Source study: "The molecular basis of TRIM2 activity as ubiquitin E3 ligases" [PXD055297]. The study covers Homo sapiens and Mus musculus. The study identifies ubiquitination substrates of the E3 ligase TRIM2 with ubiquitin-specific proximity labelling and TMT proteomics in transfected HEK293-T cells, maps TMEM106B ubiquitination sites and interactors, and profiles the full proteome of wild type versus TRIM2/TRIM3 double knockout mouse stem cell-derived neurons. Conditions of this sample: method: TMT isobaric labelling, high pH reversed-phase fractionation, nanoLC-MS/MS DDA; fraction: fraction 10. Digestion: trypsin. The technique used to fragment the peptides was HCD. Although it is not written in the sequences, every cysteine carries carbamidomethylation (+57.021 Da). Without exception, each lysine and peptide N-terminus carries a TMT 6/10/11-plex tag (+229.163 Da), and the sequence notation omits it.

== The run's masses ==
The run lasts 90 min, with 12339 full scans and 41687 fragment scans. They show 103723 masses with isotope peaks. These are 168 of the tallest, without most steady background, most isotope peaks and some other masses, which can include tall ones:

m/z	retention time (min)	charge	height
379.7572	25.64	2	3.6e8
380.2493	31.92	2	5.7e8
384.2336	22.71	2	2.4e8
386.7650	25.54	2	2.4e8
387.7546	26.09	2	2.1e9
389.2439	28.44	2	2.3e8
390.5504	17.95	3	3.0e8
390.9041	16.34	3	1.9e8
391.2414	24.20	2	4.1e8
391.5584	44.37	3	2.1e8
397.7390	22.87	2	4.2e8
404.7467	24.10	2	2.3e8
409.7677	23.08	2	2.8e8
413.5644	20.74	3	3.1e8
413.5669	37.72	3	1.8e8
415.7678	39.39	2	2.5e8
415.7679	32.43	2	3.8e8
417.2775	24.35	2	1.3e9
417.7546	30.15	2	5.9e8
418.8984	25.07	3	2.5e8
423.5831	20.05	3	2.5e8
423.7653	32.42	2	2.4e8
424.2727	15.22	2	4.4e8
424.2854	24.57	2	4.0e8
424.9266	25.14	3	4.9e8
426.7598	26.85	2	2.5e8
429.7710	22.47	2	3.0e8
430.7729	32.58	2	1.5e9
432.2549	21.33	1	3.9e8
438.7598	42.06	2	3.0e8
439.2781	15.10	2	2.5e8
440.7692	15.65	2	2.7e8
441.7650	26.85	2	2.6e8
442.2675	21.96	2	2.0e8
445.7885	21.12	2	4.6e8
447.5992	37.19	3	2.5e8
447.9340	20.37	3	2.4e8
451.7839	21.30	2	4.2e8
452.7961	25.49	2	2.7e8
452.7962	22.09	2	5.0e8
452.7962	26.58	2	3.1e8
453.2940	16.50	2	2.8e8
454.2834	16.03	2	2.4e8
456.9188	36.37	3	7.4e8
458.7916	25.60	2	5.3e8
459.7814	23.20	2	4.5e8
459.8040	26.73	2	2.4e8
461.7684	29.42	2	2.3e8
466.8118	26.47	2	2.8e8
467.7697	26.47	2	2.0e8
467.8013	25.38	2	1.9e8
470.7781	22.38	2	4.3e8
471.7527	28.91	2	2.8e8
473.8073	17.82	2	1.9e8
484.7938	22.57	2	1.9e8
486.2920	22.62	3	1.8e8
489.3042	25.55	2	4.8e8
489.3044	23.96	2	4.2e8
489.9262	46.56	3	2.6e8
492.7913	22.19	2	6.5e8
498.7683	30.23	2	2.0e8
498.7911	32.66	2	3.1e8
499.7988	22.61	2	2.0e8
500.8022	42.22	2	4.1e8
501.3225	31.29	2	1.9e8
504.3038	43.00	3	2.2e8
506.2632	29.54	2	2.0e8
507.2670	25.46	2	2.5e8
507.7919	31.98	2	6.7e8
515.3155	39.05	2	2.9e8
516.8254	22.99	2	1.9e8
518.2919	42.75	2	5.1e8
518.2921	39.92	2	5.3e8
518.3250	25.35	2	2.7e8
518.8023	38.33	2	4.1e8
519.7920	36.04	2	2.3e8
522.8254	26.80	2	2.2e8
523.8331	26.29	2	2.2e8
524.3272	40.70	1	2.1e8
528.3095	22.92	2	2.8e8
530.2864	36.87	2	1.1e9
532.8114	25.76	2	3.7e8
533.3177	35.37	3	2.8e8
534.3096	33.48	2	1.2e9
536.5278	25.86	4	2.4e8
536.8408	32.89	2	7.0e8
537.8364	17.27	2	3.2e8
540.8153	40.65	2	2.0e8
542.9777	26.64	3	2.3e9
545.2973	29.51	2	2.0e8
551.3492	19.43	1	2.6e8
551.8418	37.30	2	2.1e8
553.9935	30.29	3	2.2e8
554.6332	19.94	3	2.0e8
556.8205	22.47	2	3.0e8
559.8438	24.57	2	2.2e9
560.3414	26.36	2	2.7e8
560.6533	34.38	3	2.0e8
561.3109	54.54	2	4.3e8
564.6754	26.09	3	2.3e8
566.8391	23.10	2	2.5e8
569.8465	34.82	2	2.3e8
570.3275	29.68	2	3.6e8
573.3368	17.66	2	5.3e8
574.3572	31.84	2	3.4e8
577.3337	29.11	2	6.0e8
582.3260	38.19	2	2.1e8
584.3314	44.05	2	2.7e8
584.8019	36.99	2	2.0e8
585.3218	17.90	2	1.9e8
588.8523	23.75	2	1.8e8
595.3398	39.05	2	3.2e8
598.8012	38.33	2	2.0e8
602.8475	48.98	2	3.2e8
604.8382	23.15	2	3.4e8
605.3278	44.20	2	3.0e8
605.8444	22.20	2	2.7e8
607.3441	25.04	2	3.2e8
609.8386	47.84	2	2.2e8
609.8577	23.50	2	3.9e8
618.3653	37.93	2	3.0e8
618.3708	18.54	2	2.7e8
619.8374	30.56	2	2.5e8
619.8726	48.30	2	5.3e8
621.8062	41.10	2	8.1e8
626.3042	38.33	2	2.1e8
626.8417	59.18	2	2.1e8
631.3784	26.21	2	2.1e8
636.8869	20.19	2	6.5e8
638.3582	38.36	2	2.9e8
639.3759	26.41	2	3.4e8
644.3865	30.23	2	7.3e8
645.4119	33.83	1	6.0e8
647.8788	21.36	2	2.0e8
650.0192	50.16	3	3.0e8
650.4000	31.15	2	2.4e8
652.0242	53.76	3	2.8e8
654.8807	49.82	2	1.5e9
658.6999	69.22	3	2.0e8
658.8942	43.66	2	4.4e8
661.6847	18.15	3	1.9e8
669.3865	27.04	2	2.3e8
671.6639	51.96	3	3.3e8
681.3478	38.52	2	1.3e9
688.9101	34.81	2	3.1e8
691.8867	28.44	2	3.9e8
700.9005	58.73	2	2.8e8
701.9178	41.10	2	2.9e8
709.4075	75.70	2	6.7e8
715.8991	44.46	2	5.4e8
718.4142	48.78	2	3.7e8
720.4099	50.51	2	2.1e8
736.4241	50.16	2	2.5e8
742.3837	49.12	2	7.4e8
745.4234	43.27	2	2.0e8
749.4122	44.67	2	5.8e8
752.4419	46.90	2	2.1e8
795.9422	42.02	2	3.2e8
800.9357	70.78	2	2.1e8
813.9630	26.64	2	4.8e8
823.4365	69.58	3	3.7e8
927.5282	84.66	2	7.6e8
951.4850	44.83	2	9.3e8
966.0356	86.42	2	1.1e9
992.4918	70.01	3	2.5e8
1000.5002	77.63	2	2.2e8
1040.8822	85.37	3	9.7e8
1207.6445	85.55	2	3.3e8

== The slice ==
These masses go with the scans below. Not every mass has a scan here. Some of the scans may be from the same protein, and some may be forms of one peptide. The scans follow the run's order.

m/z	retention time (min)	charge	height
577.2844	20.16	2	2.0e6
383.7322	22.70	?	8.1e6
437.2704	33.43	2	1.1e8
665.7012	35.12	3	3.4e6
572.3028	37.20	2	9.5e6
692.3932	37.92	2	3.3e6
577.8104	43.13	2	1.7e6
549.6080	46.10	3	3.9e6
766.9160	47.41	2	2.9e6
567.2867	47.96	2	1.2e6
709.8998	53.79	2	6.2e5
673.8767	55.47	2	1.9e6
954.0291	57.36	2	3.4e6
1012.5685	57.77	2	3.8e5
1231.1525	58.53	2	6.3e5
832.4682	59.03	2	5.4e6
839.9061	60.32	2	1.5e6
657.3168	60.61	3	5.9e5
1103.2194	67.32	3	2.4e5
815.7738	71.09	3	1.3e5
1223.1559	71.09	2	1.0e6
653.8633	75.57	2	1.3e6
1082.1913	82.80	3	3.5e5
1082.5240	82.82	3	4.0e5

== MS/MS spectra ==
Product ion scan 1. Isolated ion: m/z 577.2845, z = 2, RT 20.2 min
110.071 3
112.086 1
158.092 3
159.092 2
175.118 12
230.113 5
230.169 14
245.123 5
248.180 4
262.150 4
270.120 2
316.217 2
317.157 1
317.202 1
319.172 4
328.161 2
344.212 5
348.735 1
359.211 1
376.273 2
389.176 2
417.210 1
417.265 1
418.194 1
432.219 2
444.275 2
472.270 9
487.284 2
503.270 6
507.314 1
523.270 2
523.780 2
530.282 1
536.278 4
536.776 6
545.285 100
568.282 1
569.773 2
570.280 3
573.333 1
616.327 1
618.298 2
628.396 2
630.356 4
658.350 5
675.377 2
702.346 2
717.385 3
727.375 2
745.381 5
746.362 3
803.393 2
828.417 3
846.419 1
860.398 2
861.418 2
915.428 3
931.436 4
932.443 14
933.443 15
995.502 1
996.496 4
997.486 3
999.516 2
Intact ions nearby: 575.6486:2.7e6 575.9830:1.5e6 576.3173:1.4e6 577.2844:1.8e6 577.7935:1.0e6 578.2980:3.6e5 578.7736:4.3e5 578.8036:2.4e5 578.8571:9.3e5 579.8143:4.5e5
Annotation: [(175.118, "y1 +R"), (262.150, "y2 +S"), (344.212, "b1 +N"), (472.270, "b2 +Q"), (658.350, "b3 +W"), (745.381, "b4 +S"), (158.092, "y1-NH3"), (245.123, "y2-NH3"), (432.219, "y4-CH4SO"), (618.298, "y5-CH4SO"), (727.375, "b4-H2O"), (828.417, "b5-CH4SO"), (316.217, "a1"), (444.275, "a2"), (630.356, "a3"), (717.385, "a4"), (545.285, "p-CH4SO^2"), (568.282, "p-H2O^2"), (112.086, "immonium R-NH3"), (159.092, "immonium W"), (230.169, "intact tag")]
Candidate peptides:
1. NQWSM(ox)SR (0.99)
Source protein: Exportin-7 (Xpo7, Q9EPK7)

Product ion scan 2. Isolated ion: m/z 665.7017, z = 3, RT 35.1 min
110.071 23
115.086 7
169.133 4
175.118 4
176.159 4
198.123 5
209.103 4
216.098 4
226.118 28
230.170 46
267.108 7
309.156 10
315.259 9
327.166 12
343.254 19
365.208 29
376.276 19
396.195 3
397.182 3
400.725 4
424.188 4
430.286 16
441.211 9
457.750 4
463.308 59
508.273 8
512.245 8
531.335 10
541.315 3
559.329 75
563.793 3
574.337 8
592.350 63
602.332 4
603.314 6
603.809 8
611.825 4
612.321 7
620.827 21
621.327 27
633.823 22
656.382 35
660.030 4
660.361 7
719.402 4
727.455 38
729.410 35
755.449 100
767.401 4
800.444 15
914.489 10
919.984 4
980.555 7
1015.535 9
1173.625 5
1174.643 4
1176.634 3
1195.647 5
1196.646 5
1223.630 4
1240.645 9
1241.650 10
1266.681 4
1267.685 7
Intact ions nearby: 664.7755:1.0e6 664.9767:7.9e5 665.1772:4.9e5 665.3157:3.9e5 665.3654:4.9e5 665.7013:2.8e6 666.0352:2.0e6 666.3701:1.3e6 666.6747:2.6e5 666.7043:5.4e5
Annotation: [(376.276, "y1 +K"), (463.308, "y2 +S"), (592.350, "y3 +E"), (729.410, "y4 +H"), (365.208, "y4^2"), (800.444, "y5 +A"), (400.725, "y5^2"), (914.489, "y6 +N"), (457.750, "y6^2"), (1015.535, "y7 +T"), (508.273, "y7^2"), (1240.645, "y9 +PQ"), (620.827, "y9^2"), (343.254, "b1 +L"), (430.286, "b2 +S"), (559.329, "b3 +E"), (656.382, "b4 +P"), (755.449, "b5 +V"), (980.555, "b7 +PQ"), (1195.647, "b9 +TN"), (1266.681, "b10 +A"), (574.337, "y3-H2O"), (563.793, "y8-NH3^2"), (1223.630, "y9-NH3"), (611.825, "y9-H2O^2"), (541.315, "b3-H2O"), (315.259, "a1"), (531.335, "a3"), (727.455, "a5"), (660.030, "p-NH3^3"), (198.123, "internal-PQ-CO"), (209.103, "internal-AH"), (216.098, "internal-TN"), (226.118, "internal-PQ"), (267.108, "internal-HE"), (309.156, "internal-PQT-H2O"), (327.166, "internal-PQT"), (441.211, "internal-PQTN"), (512.245, "internal-PQTNA"), (110.071, "immonium H"), (230.170, "intact tag"), (621.327, "y9^2 iso1"), (660.361, "p-NH3^3 iso1"), (1196.646, "b9 iso1"), (1241.650, "y9 iso1")]
Candidate peptides:
1. LSEPVPQTNAHESK (0.99)
Source protein: 1-phosphatidylinositol 4,5-bisphosphate phosphodiesterase gamma-1 (Plcg1, Q62077)

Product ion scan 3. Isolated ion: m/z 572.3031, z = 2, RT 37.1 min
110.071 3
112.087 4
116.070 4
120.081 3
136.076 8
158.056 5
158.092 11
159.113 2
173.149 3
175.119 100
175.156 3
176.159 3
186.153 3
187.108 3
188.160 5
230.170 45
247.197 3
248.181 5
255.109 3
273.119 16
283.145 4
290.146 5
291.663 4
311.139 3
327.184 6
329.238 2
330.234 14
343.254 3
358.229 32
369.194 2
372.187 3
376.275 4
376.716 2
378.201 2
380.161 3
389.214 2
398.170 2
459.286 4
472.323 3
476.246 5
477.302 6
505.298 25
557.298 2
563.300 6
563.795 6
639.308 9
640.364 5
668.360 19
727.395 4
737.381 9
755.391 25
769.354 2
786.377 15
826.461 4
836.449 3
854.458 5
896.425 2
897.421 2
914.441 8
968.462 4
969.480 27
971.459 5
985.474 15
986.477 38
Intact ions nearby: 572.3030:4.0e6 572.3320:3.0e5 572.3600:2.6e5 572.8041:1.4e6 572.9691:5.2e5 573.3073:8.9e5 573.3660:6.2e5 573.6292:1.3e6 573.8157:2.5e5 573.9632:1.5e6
Annotation: [(175.119, "y1 +R"), (290.146, "y2 +D"), (389.214, "y3 +V"), (476.246, "y4 +S"), (639.308, "y5 +Y"), (786.377, "y6 +F"), (358.229, "b1 +Q"), (505.298, "b2 +F"), (668.360, "b3 +Y"), (755.391, "b4 +S"), (854.458, "b5 +V"), (969.480, "b6 +D"), (158.092, "y1-NH3"), (273.119, "y2-NH3"), (372.187, "y3-NH3"), (769.354, "y6-NH3"), (737.381, "b4-H2O"), (836.449, "b5-H2O"), (330.234, "a1"), (477.302, "a2"), (640.364, "a3"), (727.395, "a4"), (826.461, "a5"), (563.300, "p-H2O^2"), (563.795, "p-NH3^2"), (159.113, "internal-SV-CO"), (187.108, "internal-SV"), (283.145, "internal-FY-CO"), (311.139, "internal-FY"), (380.161, "internal-FYS-H2O"), (398.170, "internal-FYS"), (112.087, "immonium R-NH3"), (120.081, "immonium F"), (136.076, "immonium Y"), (230.170, "intact tag")]
Candidate peptides:
1. QFYSVDR (0.99)
Source protein: 1-phosphatidylinositol 4,5-bisphosphate phosphodiesterase gamma-1 (Plcg1, Q62077)

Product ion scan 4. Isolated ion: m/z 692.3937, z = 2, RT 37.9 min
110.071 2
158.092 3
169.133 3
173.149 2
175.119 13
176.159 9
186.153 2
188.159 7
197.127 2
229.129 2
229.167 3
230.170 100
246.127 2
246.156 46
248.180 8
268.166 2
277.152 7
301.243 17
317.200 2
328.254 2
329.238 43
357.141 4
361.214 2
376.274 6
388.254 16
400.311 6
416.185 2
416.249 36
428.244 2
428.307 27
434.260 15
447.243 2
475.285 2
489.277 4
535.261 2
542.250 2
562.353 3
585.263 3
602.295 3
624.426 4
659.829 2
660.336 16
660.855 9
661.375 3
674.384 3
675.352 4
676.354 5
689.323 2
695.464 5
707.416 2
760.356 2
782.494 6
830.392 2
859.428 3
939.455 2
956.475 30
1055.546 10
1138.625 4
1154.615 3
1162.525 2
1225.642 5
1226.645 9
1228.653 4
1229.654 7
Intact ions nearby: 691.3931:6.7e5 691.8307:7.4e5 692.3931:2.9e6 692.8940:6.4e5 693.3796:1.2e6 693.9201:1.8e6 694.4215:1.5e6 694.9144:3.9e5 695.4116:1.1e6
Annotation: [(175.119, "y1 +R"), (246.156, "y2 +A"), (602.295, "y6"), (689.323, "y7 +S"), (760.356, "y8 +A"), (859.428, "y9 +V"), (956.475, "y10 +P"), (1055.546, "y11 +V"), (329.238, "b1 +V"), (428.307, "b2 +V"), (624.426, "b4 +PV"), (695.464, "b5 +A"), (782.494, "b6 +S"), (1138.625, "b10"), (158.092, "y1-NH3"), (229.129, "y2-NH3"), (585.263, "y6-NH3"), (939.455, "y10-NH3"), (301.243, "a1"), (400.311, "a2"), (169.133, "internal-VP-CO"), (197.127, "internal-VP"), (268.166, "internal-PVA"), (357.141, "internal-PSGD"), (230.170, "intact tag")]
Candidate peptides:
1. VVPVASPSGDAR (0.99)
Source protein: Filamin-A (Flna, Q8BTM8)

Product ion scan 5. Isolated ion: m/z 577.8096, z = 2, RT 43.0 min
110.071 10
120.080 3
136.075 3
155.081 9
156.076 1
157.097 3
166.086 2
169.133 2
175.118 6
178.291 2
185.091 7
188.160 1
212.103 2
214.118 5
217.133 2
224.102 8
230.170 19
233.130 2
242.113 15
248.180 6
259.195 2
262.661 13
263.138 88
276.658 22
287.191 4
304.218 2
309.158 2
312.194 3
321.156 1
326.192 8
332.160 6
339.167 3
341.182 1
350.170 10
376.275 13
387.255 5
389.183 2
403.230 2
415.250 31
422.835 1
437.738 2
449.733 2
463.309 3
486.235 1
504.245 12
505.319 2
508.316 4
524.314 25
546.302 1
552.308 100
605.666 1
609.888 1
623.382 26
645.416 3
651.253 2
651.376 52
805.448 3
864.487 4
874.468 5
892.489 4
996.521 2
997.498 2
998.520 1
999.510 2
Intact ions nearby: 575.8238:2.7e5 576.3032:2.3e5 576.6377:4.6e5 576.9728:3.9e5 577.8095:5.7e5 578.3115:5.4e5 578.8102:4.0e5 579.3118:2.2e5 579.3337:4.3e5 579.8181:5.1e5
Annotation: [(166.086, "y1 +F"), (263.138, "y2 +P"), (350.170, "y3 +S"), (504.245, "y5 +PG"), (287.191, "b1 +G"), (415.250, "b2 +Q"), (552.308, "b3 +H"), (651.376, "b4 +V"), (326.192, "b4^2"), (805.448, "b6 +PG"), (403.230, "b6^2"), (892.489, "b7 +S"), (332.160, "y3-H2O"), (389.183, "y4-H2O"), (486.235, "y5-H2O"), (874.468, "b7-H2O"), (437.738, "b7-H2O^2"), (259.195, "a1"), (387.255, "a2"), (524.314, "a3"), (623.382, "a4"), (864.487, "a7"), (155.081, "internal-PG"), (157.097, "internal-SP-CO"), (185.091, "internal-SP"), (224.102, "internal-PGS-H2O"), (242.113, "internal-PGS"), (339.167, "internal-PGSP"), (341.182, "internal-VPGS"), (110.071, "immonium H"), (120.080, "immonium F"), (230.170, "intact tag")]
Candidate peptides:
1. GQHVPGSPF (0.99)
Source protein: Filamin-A (Flna, Q8BTM8) (or a close relative)

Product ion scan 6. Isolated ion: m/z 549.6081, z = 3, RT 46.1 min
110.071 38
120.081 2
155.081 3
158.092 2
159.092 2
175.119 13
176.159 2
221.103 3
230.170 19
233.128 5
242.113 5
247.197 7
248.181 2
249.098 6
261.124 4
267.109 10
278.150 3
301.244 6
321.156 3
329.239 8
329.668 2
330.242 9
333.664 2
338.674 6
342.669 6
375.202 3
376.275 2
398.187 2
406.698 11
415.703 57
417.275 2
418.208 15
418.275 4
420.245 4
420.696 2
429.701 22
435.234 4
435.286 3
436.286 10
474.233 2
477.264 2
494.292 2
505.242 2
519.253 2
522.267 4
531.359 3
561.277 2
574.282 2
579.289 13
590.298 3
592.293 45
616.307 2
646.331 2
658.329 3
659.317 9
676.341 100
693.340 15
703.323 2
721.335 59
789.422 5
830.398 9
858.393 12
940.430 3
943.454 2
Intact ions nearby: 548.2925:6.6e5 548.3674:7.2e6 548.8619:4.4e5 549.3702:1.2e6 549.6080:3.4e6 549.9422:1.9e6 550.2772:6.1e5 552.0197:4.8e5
Annotation: [(175.119, "y1 +R"), (435.234, "y3 +PY"), (522.267, "y4 +S"), (579.289, "y5 +G"), (676.341, "y6 +P"), (338.674, "y6^2"), (789.422, "y7 +I"), (420.245, "b1 +W(kyn)"), (477.264, "b2 +G"), (592.293, "b3 +D"), (721.335, "b4 +E"), (858.393, "b5 +H"), (429.701, "b5^2"), (158.092, "y1-NH3"), (321.156, "y2-NH3"), (418.208, "y3-NH3"), (505.242, "y4-NH3"), (561.277, "y5-H2O"), (658.329, "y6-H2O"), (659.317, "y6-NH3"), (329.668, "y6-H2O^2"), (574.282, "b3-H2O"), (703.323, "b4-H2O"), (420.696, "b5-H2O^2"), (693.340, "a4"), (830.398, "a5"), (155.081, "internal-PG"), (233.128, "internal-PY-CO"), (242.113, "internal-PGS"), (249.098, "internal-EH-H2O"), (261.124, "internal-PY"), (267.109, "internal-EH"), (110.071, "immonium H"), (159.092, "immonium W"), (230.170, "intact tag")]
Candidate peptides:
1. W(kyn)GDEHIPGSPYR (0.90)
Source protein: Filamin-A (Flna, Q8BTM8)

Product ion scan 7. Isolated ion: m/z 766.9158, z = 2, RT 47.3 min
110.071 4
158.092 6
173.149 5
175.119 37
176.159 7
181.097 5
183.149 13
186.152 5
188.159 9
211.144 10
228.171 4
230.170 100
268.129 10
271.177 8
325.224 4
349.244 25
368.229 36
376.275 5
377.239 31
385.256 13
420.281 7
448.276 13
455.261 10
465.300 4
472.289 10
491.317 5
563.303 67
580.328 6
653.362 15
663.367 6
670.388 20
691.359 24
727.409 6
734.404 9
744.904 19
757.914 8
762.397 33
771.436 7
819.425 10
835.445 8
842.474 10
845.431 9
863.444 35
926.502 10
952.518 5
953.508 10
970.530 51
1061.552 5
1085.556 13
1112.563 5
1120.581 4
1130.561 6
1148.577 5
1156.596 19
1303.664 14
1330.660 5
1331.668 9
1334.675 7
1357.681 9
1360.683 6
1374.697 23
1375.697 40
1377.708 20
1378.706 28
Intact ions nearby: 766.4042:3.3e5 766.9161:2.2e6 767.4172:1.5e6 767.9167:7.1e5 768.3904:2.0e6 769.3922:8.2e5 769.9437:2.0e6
Annotation: [(175.119, "y1 +R"), (385.256, "y3 +PI"), (472.289, "y4 +S"), (670.388, "y6 +PT"), (771.436, "y7 +T"), (842.474, "y8 +A"), (970.530, "y9 +Q"), (1085.556, "y10 +D"), (1156.596, "y11 +A"), (377.239, "b1 +F"), (448.276, "b2 +A"), (563.303, "b3 +D"), (691.359, "b4 +Q"), (762.397, "b5 +A"), (863.444, "b6 +T"), (1061.552, "b8 +PT"), (1148.577, "b9 +S"), (158.092, "y1-NH3"), (271.177, "y2-NH3"), (368.229, "y3-NH3"), (455.261, "y4-NH3"), (653.362, "y6-NH3"), (952.518, "y9-H2O"), (953.508, "y9-NH3"), (845.431, "b6-H2O"), (1130.561, "b9-H2O"), (349.244, "a1"), (420.281, "a2"), (663.367, "a4"), (734.404, "a5"), (835.445, "a6"), (1120.581, "a9"), (757.914, "p-H2O^2"), (183.149, "internal-PI-CO"), (211.144, "internal-PI"), (230.170, "intact tag")]
Candidate peptides:
1. FADQATPTSPIR (0.99)
Source protein: Filamin-A (Flna, Q8BTM8)

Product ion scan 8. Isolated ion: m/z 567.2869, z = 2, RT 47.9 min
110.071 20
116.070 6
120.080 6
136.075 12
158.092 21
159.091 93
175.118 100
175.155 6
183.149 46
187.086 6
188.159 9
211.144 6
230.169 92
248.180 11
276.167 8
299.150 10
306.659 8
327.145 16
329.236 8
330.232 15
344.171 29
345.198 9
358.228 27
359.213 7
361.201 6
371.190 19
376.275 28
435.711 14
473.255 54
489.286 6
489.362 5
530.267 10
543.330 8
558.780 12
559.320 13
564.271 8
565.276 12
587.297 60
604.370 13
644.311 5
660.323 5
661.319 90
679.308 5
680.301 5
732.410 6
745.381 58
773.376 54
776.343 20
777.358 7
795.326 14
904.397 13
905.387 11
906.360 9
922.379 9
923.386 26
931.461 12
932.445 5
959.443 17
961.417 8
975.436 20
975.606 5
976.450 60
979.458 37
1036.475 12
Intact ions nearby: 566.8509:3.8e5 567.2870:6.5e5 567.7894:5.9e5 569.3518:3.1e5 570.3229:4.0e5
Annotation: [(175.118, "y1 +R"), (361.201, "y2 +W"), (661.319, "y5 +GGW"), (776.343, "y6 +D"), (358.228, "b1 +Q"), (473.255, "b2 +D"), (587.297, "b4 +GG"), (773.376, "b5 +W"), (158.092, "y1-NH3"), (344.171, "y2-NH3"), (330.232, "a1"), (745.381, "a5"), (159.091, "immonium W"), (230.169, "intact tag")]
Candidate peptides:
1. QDGGWWR (0.98)
Source protein: 1-phosphatidylinositol 4,5-bisphosphate phosphodiesterase gamma-1 (Plcg1, Q62077)

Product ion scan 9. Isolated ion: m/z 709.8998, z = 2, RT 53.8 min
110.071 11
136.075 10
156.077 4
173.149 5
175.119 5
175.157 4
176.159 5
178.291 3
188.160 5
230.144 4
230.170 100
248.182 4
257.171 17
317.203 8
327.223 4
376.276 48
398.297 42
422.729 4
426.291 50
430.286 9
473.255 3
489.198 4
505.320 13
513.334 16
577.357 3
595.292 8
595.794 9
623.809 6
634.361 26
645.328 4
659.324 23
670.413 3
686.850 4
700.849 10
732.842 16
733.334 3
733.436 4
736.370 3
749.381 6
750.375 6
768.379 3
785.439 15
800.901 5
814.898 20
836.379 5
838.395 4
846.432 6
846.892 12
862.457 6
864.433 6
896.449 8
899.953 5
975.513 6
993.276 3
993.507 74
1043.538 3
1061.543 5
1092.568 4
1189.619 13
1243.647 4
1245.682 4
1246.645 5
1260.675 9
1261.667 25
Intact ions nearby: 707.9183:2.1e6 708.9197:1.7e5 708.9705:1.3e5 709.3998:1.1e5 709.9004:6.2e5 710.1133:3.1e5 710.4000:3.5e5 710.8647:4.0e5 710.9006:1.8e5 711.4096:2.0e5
Annotation: [(376.276, "y1 +K"), (505.320, "y2 +E"), (634.361, "y3 +E"), (749.381, "y4 +D"), (896.449, "y5 +F"), (993.507, "y6 +P"), (1092.568, "y7 +V"), (327.223, "b1 +P"), (426.291, "b2 +V"), (670.413, "b4 +PF"), (785.439, "b5 +D"), (398.297, "a2"), (489.198, "internal-PFDE"), (230.170, "intact tag")]
Candidate peptides:
1. PVPFDEEK (0.99)
Source protein: 1-phosphatidylinositol 4,5-bisphosphate phosphodiesterase gamma-1 (Plcg1, Q62077)

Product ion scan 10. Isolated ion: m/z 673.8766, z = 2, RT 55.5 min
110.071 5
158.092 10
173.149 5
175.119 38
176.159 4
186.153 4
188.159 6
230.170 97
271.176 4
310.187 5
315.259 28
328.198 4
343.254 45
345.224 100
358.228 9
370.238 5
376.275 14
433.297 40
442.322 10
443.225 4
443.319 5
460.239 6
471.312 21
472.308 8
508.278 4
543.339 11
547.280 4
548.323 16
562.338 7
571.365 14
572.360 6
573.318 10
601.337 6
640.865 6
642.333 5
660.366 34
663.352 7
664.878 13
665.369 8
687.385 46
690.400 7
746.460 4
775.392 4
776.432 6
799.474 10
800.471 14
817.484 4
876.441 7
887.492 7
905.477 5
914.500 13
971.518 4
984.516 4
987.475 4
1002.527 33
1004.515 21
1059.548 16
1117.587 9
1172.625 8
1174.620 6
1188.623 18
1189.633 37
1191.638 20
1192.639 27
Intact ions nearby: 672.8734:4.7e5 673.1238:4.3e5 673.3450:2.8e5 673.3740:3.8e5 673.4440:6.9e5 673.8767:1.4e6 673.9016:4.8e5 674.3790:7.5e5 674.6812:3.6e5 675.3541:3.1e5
Annotation: [(175.119, "y1 +R"), (345.224, "y3 +GL"), (547.280, "y5 +SD"), (660.366, "y6 +L"), (775.392, "y7 +D"), (876.441, "y8 +T"), (343.254, "b1 +L"), (471.312, "b2 +Q"), (572.360, "b3 +T"), (687.385, "b4 +D"), (800.471, "b5 +L"), (1002.527, "b7 +SD"), (1059.548, "b8 +G"), (1172.625, "b9 +L"), (158.092, "y1-NH3"), (271.176, "y2-NH3"), (328.198, "y3-NH3"), (443.225, "y4-NH3"), (987.475, "y9-NH3"), (984.516, "b7-H2O"), (315.259, "a1"), (443.319, "a2"), (664.878, "p-H2O^2"), (665.369, "p-NH3^2"), (230.170, "intact tag")]
Candidate peptides:
1. LQTDLSDGLR (0.99)
Source protein: Filamin-A (Flna, Q8BTM8) (or a close relative)

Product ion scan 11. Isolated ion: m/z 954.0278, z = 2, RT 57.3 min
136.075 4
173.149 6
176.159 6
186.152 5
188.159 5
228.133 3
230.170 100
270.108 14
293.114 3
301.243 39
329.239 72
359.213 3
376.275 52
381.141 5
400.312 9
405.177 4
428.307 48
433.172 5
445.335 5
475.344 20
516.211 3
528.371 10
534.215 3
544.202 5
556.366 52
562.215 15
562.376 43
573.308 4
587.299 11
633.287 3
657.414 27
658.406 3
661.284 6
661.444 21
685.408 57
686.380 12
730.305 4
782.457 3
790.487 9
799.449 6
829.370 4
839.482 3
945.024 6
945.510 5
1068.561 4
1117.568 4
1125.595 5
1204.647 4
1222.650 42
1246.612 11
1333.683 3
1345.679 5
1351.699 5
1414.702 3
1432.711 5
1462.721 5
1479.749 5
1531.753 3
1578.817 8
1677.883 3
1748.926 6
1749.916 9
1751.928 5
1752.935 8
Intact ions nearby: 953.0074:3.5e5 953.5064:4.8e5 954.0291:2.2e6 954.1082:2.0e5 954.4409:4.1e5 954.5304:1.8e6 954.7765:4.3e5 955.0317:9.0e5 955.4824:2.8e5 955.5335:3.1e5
Annotation: [(376.275, "y1 +K"), (475.344, "y2 +V"), (562.376, "y3 +S"), (661.444, "y4 +V"), (790.487, "y5 +E"), (1125.595, "y8 +GDY"), (1222.650, "y9 +P"), (1351.699, "y10 +E"), (1479.749, "y11 +Q"), (1578.817, "y12 +V"), (329.239, "b1 +V"), (428.307, "b2 +V"), (556.366, "b3 +Q"), (685.408, "b4 +E"), (782.457, "b5 +P"), (839.482, "b6 +G"), (1117.568, "b8 +DY"), (1246.612, "b9 +E"), (1345.679, "b10 +V"), (1432.711, "b11 +S"), (1204.647, "y9-H2O"), (1333.683, "y10-H2O"), (1462.721, "y11-NH3"), (1414.702, "b11-H2O"), (301.243, "a1"), (400.312, "a2"), (528.371, "a3"), (657.414, "a4"), (945.024, "p-H2O^2"), (945.510, "p-NH3^2"), (228.133, "internal-VQ"), (270.108, "internal-PGD"), (293.114, "internal-YE"), (433.172, "internal-PGDY"), (562.215, "internal-PGDYE"), (661.284, "internal-PGDYEV"), (136.075, "immonium Y"), (230.170, "intact tag")]
Candidate peptides:
1. VVQEPGDYEVSVK (0.99)
Source protein: Filamin-A (Flna, Q8BTM8)

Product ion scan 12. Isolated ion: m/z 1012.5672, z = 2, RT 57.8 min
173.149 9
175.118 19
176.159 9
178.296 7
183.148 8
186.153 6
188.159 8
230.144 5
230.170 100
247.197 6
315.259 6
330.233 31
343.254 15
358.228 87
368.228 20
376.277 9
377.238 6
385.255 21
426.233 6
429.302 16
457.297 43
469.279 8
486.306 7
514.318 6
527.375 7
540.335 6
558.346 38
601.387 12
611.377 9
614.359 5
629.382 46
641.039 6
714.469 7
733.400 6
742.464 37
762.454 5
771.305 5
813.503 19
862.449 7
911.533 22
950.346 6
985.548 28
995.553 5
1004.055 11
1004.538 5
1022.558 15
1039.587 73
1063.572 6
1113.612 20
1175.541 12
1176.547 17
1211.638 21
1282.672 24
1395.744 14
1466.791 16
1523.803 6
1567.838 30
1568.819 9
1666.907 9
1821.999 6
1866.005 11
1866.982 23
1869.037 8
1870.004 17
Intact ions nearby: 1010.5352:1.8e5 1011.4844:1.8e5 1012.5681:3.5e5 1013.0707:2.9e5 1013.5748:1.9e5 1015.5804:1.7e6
Annotation: [(175.118, "y1 +R"), (385.255, "y3 +PL"), (486.306, "y4 +T"), (614.359, "y5 +Q"), (911.533, "y8 +PTV"), (1039.587, "y9 +Q"), (1211.638, "y11 +GD"), (1282.672, "y12 +A"), (1395.744, "y13 +L"), (1466.791, "y14 +A"), (1567.838, "y15 +T"), (1666.907, "y16 +V"), (358.228, "b1 +Q"), (457.297, "b2 +V"), (558.346, "b3 +T"), (629.382, "b4 +A"), (742.464, "b5 +L"), (813.503, "b6 +A"), (985.548, "b8 +GD"), (1113.612, "b9 +Q"), (368.228, "y3-NH3"), (469.279, "y4-NH3"), (1022.558, "y9-NH3"), (540.335, "b3-H2O"), (611.377, "b4-H2O"), (330.233, "a1"), (429.302, "a2"), (601.387, "a4"), (714.469, "a5"), (1004.055, "p-NH3^2"), (426.233, "internal-QPTV"), (230.170, "intact tag")]
Candidate peptides:
1. QVTALAGDQPTVQTPLR (0.99)
Source protein: Filamin-A (Flna, Q8BTM8)

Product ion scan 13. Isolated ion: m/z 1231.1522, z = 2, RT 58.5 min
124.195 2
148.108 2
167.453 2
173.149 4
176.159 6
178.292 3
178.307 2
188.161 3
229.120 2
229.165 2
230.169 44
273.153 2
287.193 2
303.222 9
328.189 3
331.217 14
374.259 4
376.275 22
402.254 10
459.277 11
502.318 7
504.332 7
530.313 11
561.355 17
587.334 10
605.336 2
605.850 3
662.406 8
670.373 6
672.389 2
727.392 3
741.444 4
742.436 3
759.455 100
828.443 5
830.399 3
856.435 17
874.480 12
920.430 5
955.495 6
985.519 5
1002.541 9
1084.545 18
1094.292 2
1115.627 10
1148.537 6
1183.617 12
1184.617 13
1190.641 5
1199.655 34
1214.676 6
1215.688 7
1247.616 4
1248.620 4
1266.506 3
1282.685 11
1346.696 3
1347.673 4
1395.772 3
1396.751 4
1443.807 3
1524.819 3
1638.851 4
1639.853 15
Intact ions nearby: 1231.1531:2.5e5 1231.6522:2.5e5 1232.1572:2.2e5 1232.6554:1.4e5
Annotation: [(376.275, "y1 +K"), (504.332, "y2 +Q"), (561.355, "y3 +G"), (662.406, "y4 +T"), (759.455, "y5 +P"), (874.480, "y6 +D"), (1002.541, "y7 +Q"), (1115.627, "y8 +I"), (1214.676, "y9 +V"), (331.217, "b1 +T"), (402.254, "b2 +A"), (459.277, "b3 +G"), (530.313, "b4 +A"), (587.334, "b5 +G"), (920.430, "b8 +M(ox)GE"), (1148.537, "b10 +VE"), (1247.616, "b11 +V"), (1346.696, "b12 +V"), (741.444, "y5-H2O"), (742.436, "y5-NH3"), (985.519, "y7-NH3"), (670.373, "b6-CH4SO"), (727.392, "b7-CH4SO"), (856.435, "b8-CH4SO"), (1084.545, "b10-CH4SO"), (1183.617, "b11-CH4SO"), (1282.685, "b12-CH4SO"), (1395.772, "b13-CH4SO"), (1638.851, "b15-CH4SO"), (303.222, "a1"), (374.259, "a2"), (502.318, "a4"), (229.120, "internal-EV"), (328.189, "internal-VEV"), (230.169, "intact tag"), (1184.617, "b11-CH4SO iso1"), (1215.688, "y9 iso1"), (1248.620, "b11 iso1")]
Candidate peptides:
1. TAGAGM(ox)GEVEVVIQDPTGQK (0.99)
Source protein: Filamin-A (Flna, Q8BTM8)

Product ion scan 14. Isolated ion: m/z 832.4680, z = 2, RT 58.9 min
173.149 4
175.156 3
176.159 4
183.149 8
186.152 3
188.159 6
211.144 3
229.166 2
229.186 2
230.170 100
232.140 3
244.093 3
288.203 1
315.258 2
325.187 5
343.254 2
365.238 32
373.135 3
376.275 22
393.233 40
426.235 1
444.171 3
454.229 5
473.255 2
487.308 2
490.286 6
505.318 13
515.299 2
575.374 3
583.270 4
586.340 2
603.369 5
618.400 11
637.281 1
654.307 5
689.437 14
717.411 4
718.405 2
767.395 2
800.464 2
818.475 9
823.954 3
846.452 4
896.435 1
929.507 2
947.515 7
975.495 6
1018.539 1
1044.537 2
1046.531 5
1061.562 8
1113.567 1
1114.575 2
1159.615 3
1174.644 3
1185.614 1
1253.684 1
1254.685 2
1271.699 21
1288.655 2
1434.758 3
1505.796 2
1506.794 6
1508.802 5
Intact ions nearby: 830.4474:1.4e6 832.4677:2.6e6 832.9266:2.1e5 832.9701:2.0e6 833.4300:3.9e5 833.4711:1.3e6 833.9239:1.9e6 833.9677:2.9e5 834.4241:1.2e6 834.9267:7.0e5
Annotation: [(376.275, "y1 +K"), (505.318, "y2 +E"), (618.400, "y3 +L"), (689.437, "y4 +A"), (818.475, "y5 +E"), (947.515, "y6 +E"), (1061.562, "y7 +N"), (1174.644, "y8 +I"), (1271.699, "y9 +P"), (393.233, "b1 +Y"), (490.286, "b2 +P"), (603.369, "b3 +I"), (717.411, "b4 +N"), (846.452, "b5 +E"), (975.495, "b6 +E"), (1046.531, "b7 +A"), (1159.615, "b8 +L"), (1288.655, "b9 +E"), (487.308, "y2-H2O"), (800.464, "y5-H2O"), (929.507, "y6-H2O"), (1044.537, "y7-NH3"), (1253.684, "y9-H2O"), (1254.685, "y9-NH3"), (365.238, "a1"), (575.374, "a3"), (1018.539, "a7"), (823.954, "p-NH3^2"), (183.149, "internal-PI-CO"), (211.144, "internal-PI"), (244.093, "internal-NE"), (325.187, "internal-PIN"), (373.135, "internal-NEE"), (444.171, "internal-NEEA"), (454.229, "internal-PINE"), (583.270, "internal-PINEE"), (654.307, "internal-PINEEA"), (230.170, "intact tag")]
Candidate peptides:
1. YPINEEALEK (0.99)
Source protein: 1-phosphatidylinositol 4,5-bisphosphate phosphodiesterase gamma-1 (Plcg1, Q62077)

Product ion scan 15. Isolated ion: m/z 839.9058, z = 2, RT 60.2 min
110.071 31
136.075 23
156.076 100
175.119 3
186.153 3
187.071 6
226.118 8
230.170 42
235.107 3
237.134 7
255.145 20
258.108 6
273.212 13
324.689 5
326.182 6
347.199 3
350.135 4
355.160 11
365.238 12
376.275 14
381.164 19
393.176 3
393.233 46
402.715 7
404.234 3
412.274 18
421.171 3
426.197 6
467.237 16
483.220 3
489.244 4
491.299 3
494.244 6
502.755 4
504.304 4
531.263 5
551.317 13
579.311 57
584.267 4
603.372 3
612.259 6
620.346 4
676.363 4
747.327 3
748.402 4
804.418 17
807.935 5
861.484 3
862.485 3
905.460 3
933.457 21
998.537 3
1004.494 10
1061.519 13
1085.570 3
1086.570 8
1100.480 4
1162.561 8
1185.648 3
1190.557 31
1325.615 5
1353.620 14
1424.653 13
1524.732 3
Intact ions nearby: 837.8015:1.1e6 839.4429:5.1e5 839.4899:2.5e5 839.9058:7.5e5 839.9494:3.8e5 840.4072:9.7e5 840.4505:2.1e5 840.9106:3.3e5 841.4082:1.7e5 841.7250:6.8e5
Annotation: [(156.076, "y1 +H"), (255.145, "y2 +V"), (326.182, "y3 +A"), (489.244, "y4 +Y"), (1100.480, "y10"), (393.233, "b1 +Y"), (579.311, "b2 +W"), (676.363, "b3 +P"), (804.418, "b4 +Q"), (933.457, "b5 +E"), (1004.494, "b6 +A"), (1061.519, "b7 +G"), (1190.557, "b8 +E"), (1353.620, "b9 +Y"), (1424.653, "b10 +A"), (237.134, "y2-H2O"), (365.238, "a1"), (551.317, "a2"), (905.460, "a5"), (1162.561, "a8"), (187.071, "internal-GE"), (226.118, "internal-PQ"), (235.107, "internal-YA"), (258.108, "internal-QE"), (350.135, "internal-GEY"), (355.160, "internal-PQE"), (421.171, "internal-AGEY"), (426.197, "internal-PQEA"), (483.220, "internal-PQEAG"), (612.259, "internal-PQEAGE"), (110.071, "immonium H"), (136.075, "immonium Y"), (230.170, "intact tag")]
Candidate peptides:
1. YWPQEAGEYAVH (0.99)
Source protein: Filamin-A (Flna, Q8BTM8)

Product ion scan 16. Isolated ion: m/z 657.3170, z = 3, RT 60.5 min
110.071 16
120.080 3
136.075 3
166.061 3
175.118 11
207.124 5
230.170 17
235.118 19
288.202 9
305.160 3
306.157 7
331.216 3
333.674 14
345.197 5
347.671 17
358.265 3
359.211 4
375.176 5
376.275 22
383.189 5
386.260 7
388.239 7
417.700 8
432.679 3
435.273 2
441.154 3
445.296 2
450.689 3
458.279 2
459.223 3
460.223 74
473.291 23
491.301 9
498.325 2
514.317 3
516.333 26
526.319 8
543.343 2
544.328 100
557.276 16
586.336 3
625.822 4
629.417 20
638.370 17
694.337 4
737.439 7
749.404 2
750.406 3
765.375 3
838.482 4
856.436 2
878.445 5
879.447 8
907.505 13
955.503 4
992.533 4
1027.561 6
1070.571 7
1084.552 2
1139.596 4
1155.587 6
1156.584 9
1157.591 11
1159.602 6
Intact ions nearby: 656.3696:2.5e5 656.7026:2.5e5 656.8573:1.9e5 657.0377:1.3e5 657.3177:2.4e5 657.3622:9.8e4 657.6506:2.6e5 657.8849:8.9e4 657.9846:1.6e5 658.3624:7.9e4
Annotation: nothing assigned
Candidate peptides: no peptide assigned

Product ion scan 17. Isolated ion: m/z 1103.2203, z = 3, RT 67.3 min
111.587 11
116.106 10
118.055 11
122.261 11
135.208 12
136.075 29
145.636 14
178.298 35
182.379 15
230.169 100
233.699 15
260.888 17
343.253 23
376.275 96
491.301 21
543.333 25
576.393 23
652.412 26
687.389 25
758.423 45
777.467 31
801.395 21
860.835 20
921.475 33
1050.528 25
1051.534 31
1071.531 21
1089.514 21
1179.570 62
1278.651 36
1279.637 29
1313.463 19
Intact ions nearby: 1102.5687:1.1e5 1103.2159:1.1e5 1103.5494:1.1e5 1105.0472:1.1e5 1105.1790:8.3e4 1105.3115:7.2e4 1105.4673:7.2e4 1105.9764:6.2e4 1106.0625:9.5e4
Annotation: [(376.275, "y1 +K"), (576.393, "y3 +SI"), (777.467, "y5 +SN"), (343.253, "b1 +L"), (543.333, "b3 +AE"), (687.389, "b5 +GS"), (758.423, "b6 +A"), (921.475, "b7 +Y"), (1050.528, "b8 +E"), (1179.570, "b9 +E"), (1278.651, "b10 +V"), (136.075, "immonium Y"), (230.169, "intact tag"), (1051.534, "b8 iso1")]
Candidate peptides:
1. LAEGSAYEEVPTSVM(ox)YSENDISNSIK (0.90)
Source protein: 1-phosphatidylinositol 4,5-bisphosphate phosphodiesterase gamma-1 (Plcg1, Q62077)

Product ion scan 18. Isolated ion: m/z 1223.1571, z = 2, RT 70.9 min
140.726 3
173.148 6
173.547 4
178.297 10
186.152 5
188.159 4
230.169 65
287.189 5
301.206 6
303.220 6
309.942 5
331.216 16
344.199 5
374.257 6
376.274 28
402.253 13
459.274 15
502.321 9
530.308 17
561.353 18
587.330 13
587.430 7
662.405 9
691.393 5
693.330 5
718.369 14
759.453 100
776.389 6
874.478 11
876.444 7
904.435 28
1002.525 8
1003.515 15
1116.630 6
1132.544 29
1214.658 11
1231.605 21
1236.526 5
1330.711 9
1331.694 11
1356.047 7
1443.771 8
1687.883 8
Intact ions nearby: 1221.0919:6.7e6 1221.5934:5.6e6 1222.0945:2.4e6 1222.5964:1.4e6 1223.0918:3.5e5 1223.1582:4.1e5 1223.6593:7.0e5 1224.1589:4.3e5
Compared with scan 13, this peptide measures about 15.99 Da lighter. Recurring here: that scan's b4, b5, y1, y3, y4, y5, y6 and y7. Shifted by that mass: that scan's b8 to 904.435, b10 to 1132.544, b11 to 1231.605.
Annotation: [(376.274, "y1 +K"), (561.353, "y3 +GQ"), (662.405, "y4 +T"), (759.453, "y5 +P"), (874.478, "y6 +D"), (1002.525, "y7 +Q"), (331.216, "b1 +T"), (402.253, "b2 +A"), (459.274, "b3 +G"), (530.308, "b4 +A"), (587.330, "b5 +G"), (718.369, "b6 +M"), (904.435, "b8 +GE"), (1003.515, "b9 +V"), (1132.544, "b10 +E"), (1231.605, "b11 +V"), (1443.771, "b13 +VI"), (303.220, "a1"), (374.257, "a2"), (876.444, "a8"), (230.169, "intact tag")]
Candidate peptides:
1. TAGAGMGEVEVVIQDPTGQK (0.99)
Source protein: Filamin-A (Flna, Q8BTM8)

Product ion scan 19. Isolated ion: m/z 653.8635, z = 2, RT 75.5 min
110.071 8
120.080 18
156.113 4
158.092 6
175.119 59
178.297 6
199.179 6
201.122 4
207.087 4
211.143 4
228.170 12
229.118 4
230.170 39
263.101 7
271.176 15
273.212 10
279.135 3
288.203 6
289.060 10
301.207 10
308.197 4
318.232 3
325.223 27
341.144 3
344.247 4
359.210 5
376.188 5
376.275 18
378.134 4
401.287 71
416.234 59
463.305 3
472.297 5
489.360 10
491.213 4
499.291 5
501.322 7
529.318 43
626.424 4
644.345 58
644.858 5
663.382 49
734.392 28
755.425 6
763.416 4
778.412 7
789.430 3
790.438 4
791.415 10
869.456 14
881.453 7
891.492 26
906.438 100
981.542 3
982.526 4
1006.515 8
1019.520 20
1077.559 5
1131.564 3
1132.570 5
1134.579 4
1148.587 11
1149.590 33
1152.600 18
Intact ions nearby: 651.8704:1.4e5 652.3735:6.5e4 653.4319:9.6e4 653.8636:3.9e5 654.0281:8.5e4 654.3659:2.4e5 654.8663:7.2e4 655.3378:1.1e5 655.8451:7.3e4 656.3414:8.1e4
Annotation: [(175.119, "y1 +R"), (288.203, "y2 +I"), (401.287, "y3 +I"), (663.382, "y5 +FD"), (778.412, "y6 +D"), (891.492, "y7 +I"), (1006.515, "y8 +D"), (301.207, "b1 +A"), (416.234, "b2 +D"), (529.318, "b3 +I"), (644.345, "b4 +D"), (791.415, "b5 +F"), (906.438, "b6 +D"), (1019.520, "b7 +I"), (158.092, "y1-NH3"), (271.176, "y2-NH3"), (499.291, "y4-NH3"), (273.212, "a1"), (501.322, "a3"), (763.416, "a5"), (644.858, "p-H2O^2"), (201.122, "internal-DI-CO"), (229.118, "internal-DI"), (263.101, "internal-DF"), (376.188, "internal-IDF"), (491.213, "internal-DIDF"), (120.080, "immonium F"), (230.170, "intact tag")]
Candidate peptides:
1. ADIDFDIIR (0.99)
Source protein: Filamin-A (Flna, Q8BTM8)

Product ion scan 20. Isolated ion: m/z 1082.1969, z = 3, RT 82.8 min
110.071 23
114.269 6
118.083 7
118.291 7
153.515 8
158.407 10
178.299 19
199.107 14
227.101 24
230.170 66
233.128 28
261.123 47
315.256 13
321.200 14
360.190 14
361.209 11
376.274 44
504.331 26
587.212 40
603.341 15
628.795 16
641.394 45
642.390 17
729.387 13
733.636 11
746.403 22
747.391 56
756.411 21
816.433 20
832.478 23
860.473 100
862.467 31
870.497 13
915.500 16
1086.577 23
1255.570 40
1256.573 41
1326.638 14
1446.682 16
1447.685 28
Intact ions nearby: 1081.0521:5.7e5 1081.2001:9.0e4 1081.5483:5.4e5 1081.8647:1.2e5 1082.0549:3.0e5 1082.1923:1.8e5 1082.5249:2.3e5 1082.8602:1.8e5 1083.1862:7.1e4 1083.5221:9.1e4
Annotation: [(376.274, "y1 +K"), (504.331, "y2 +Q"), (641.394, "y3 +H"), (321.200, "y3^2"), (756.411, "y4 +D"), (1255.570, "y9"), (1326.638, "y10 +A"), (361.209, "b1 +M"), (603.341, "b3 +LE"), (747.391, "b5 +SG"), (860.473, "b6 +L"), (1086.577, "b8 +PE"), (1446.682, "b11 +MND"), (729.387, "b5-H2O"), (832.478, "a6"), (199.107, "internal-PE-CO"), (227.101, "internal-PE"), (233.128, "internal-PY-CO"), (261.123, "internal-PY"), (360.190, "internal-PYV"), (587.212, "internal-PEMND"), (110.071, "immonium H"), (230.170, "intact tag"), (1256.573, "y9 iso1")]
Candidate peptides:
1. MLESGLPEMNDPYVLAPGDDDDHQK (0.90)
Source protein: Zinc finger protein 384 (Zfp384, Q3U1E7)

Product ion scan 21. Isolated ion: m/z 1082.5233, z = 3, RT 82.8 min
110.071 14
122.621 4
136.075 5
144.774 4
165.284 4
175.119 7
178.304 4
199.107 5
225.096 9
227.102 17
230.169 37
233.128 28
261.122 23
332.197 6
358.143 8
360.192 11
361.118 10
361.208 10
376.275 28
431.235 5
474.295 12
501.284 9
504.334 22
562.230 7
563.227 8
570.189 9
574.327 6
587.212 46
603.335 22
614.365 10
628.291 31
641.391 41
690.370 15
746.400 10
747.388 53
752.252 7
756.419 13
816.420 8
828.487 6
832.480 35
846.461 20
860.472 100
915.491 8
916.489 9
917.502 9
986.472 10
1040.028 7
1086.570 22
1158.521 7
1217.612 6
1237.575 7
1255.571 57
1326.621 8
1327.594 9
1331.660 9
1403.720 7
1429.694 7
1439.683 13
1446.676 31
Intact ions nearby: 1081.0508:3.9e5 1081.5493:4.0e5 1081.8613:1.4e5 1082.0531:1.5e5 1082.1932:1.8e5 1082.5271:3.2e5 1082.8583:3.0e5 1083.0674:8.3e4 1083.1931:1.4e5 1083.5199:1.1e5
Annotation: [(376.275, "y1 +K"), (504.334, "y2 +Q"), (641.391, "y3 +H"), (756.419, "y4 +D"), (986.472, "y6 +DD"), (1158.521, "y8 +GD"), (1255.571, "y9 +P"), (628.291, "y9^2"), (1326.621, "y10 +A"), (1439.683, "y11 +L"), (361.208, "b1 +M"), (474.295, "b2 +L"), (603.335, "b3 +E"), (690.370, "b4 +S"), (747.388, "b5 +G"), (860.472, "b6 +L"), (1086.570, "b8 +PE"), (1217.612, "b9 +M"), (1331.660, "b10 +N"), (1446.676, "b11 +D"), (1237.575, "y9-H2O"), (832.480, "a6"), (199.107, "internal-PE-CO"), (227.102, "internal-PE"), (233.128, "internal-PY-CO"), (261.122, "internal-PY"), (358.143, "internal-PEM"), (360.192, "internal-PYV"), (361.118, "internal-MND"), (587.212, "internal-PEMND"), (110.071, "immonium H"), (136.075, "immonium Y"), (230.169, "intact tag")]
Candidate peptides:
1. MLESGLPEMNDPYVLAPGDDDDHQK with an M+1 precursor (0.99)
Source protein: Zinc finger protein 384 (Zfp384, Q3U1E7)

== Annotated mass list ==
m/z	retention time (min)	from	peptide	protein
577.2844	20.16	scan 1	NQWSM(ox)SR	Xpo7
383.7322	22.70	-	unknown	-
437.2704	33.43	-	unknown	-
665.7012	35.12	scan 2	LSEPVPQTNAHESK	Plcg1
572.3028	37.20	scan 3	QFYSVDR	Plcg1
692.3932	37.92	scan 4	VVPVASPSGDAR	Flna
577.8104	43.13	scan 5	GQHVPGSPF	Flna (or a close relative)
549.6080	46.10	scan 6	W(kyn)GDEHIPGSPYR	Flna
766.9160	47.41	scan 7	FADQATPTSPIR	Flna
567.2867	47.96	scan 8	QDGGWWR	Plcg1
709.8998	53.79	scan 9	PVPFDEEK	Plcg1
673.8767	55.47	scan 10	LQTDLSDGLR	Flna (or a close relative)
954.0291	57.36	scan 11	VVQEPGDYEVSVK	Flna
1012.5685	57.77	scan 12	QVTALAGDQPTVQTPLR	Flna
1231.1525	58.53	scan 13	TAGAGM(ox)GEVEVVIQDPTGQK	Flna
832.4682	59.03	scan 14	YPINEEALEK	Plcg1
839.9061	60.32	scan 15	YWPQEAGEYAVH	Flna
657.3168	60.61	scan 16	unknown	-
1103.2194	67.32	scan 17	LAEGSAYEEVPTSVM(ox)YSENDISNSIK	Plcg1
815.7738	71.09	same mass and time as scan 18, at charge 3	TAGAGMGEVEVVIQDPTGQK	Flna
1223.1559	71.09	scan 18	TAGAGMGEVEVVIQDPTGQK	Flna
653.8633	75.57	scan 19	ADIDFDIIR	Flna
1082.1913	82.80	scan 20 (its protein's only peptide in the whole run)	MLESGLPEMNDPYVLAPGDDDDHQK	Zfp384 (rests on one peptide)
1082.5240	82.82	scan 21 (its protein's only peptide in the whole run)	MLESGLPEMNDPYVLAPGDDDDHQK with an M+1 precursor	Zfp384 (rests on one peptide)

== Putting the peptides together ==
- Scans 2, 3, 8, 9, 14 and 17: 6 peptides of 1-phosphatidylinositol 4,5-bisphosphate phosphodiesterase gamma-1 (Plcg1, Q62077). These scans cover residues 160-166, 466-491, 653-666, 754-763, 824-830 and 962-969 of its 1302 residues.
- Scans 4, 5, 6, 7, 10, 11, 12, 13, 15, 18 and 19: 10 peptides of Filamin-A (Flna, Q8BTM8). These scans cover residues 67-76, 408-427, 635-646, 820-828, 852-863, 1737-1753, 2218-2226, 2298-2310, 2322-2333 and 2632-2643 of its 2647 residues. 2 of the peptides could also come from a close relative.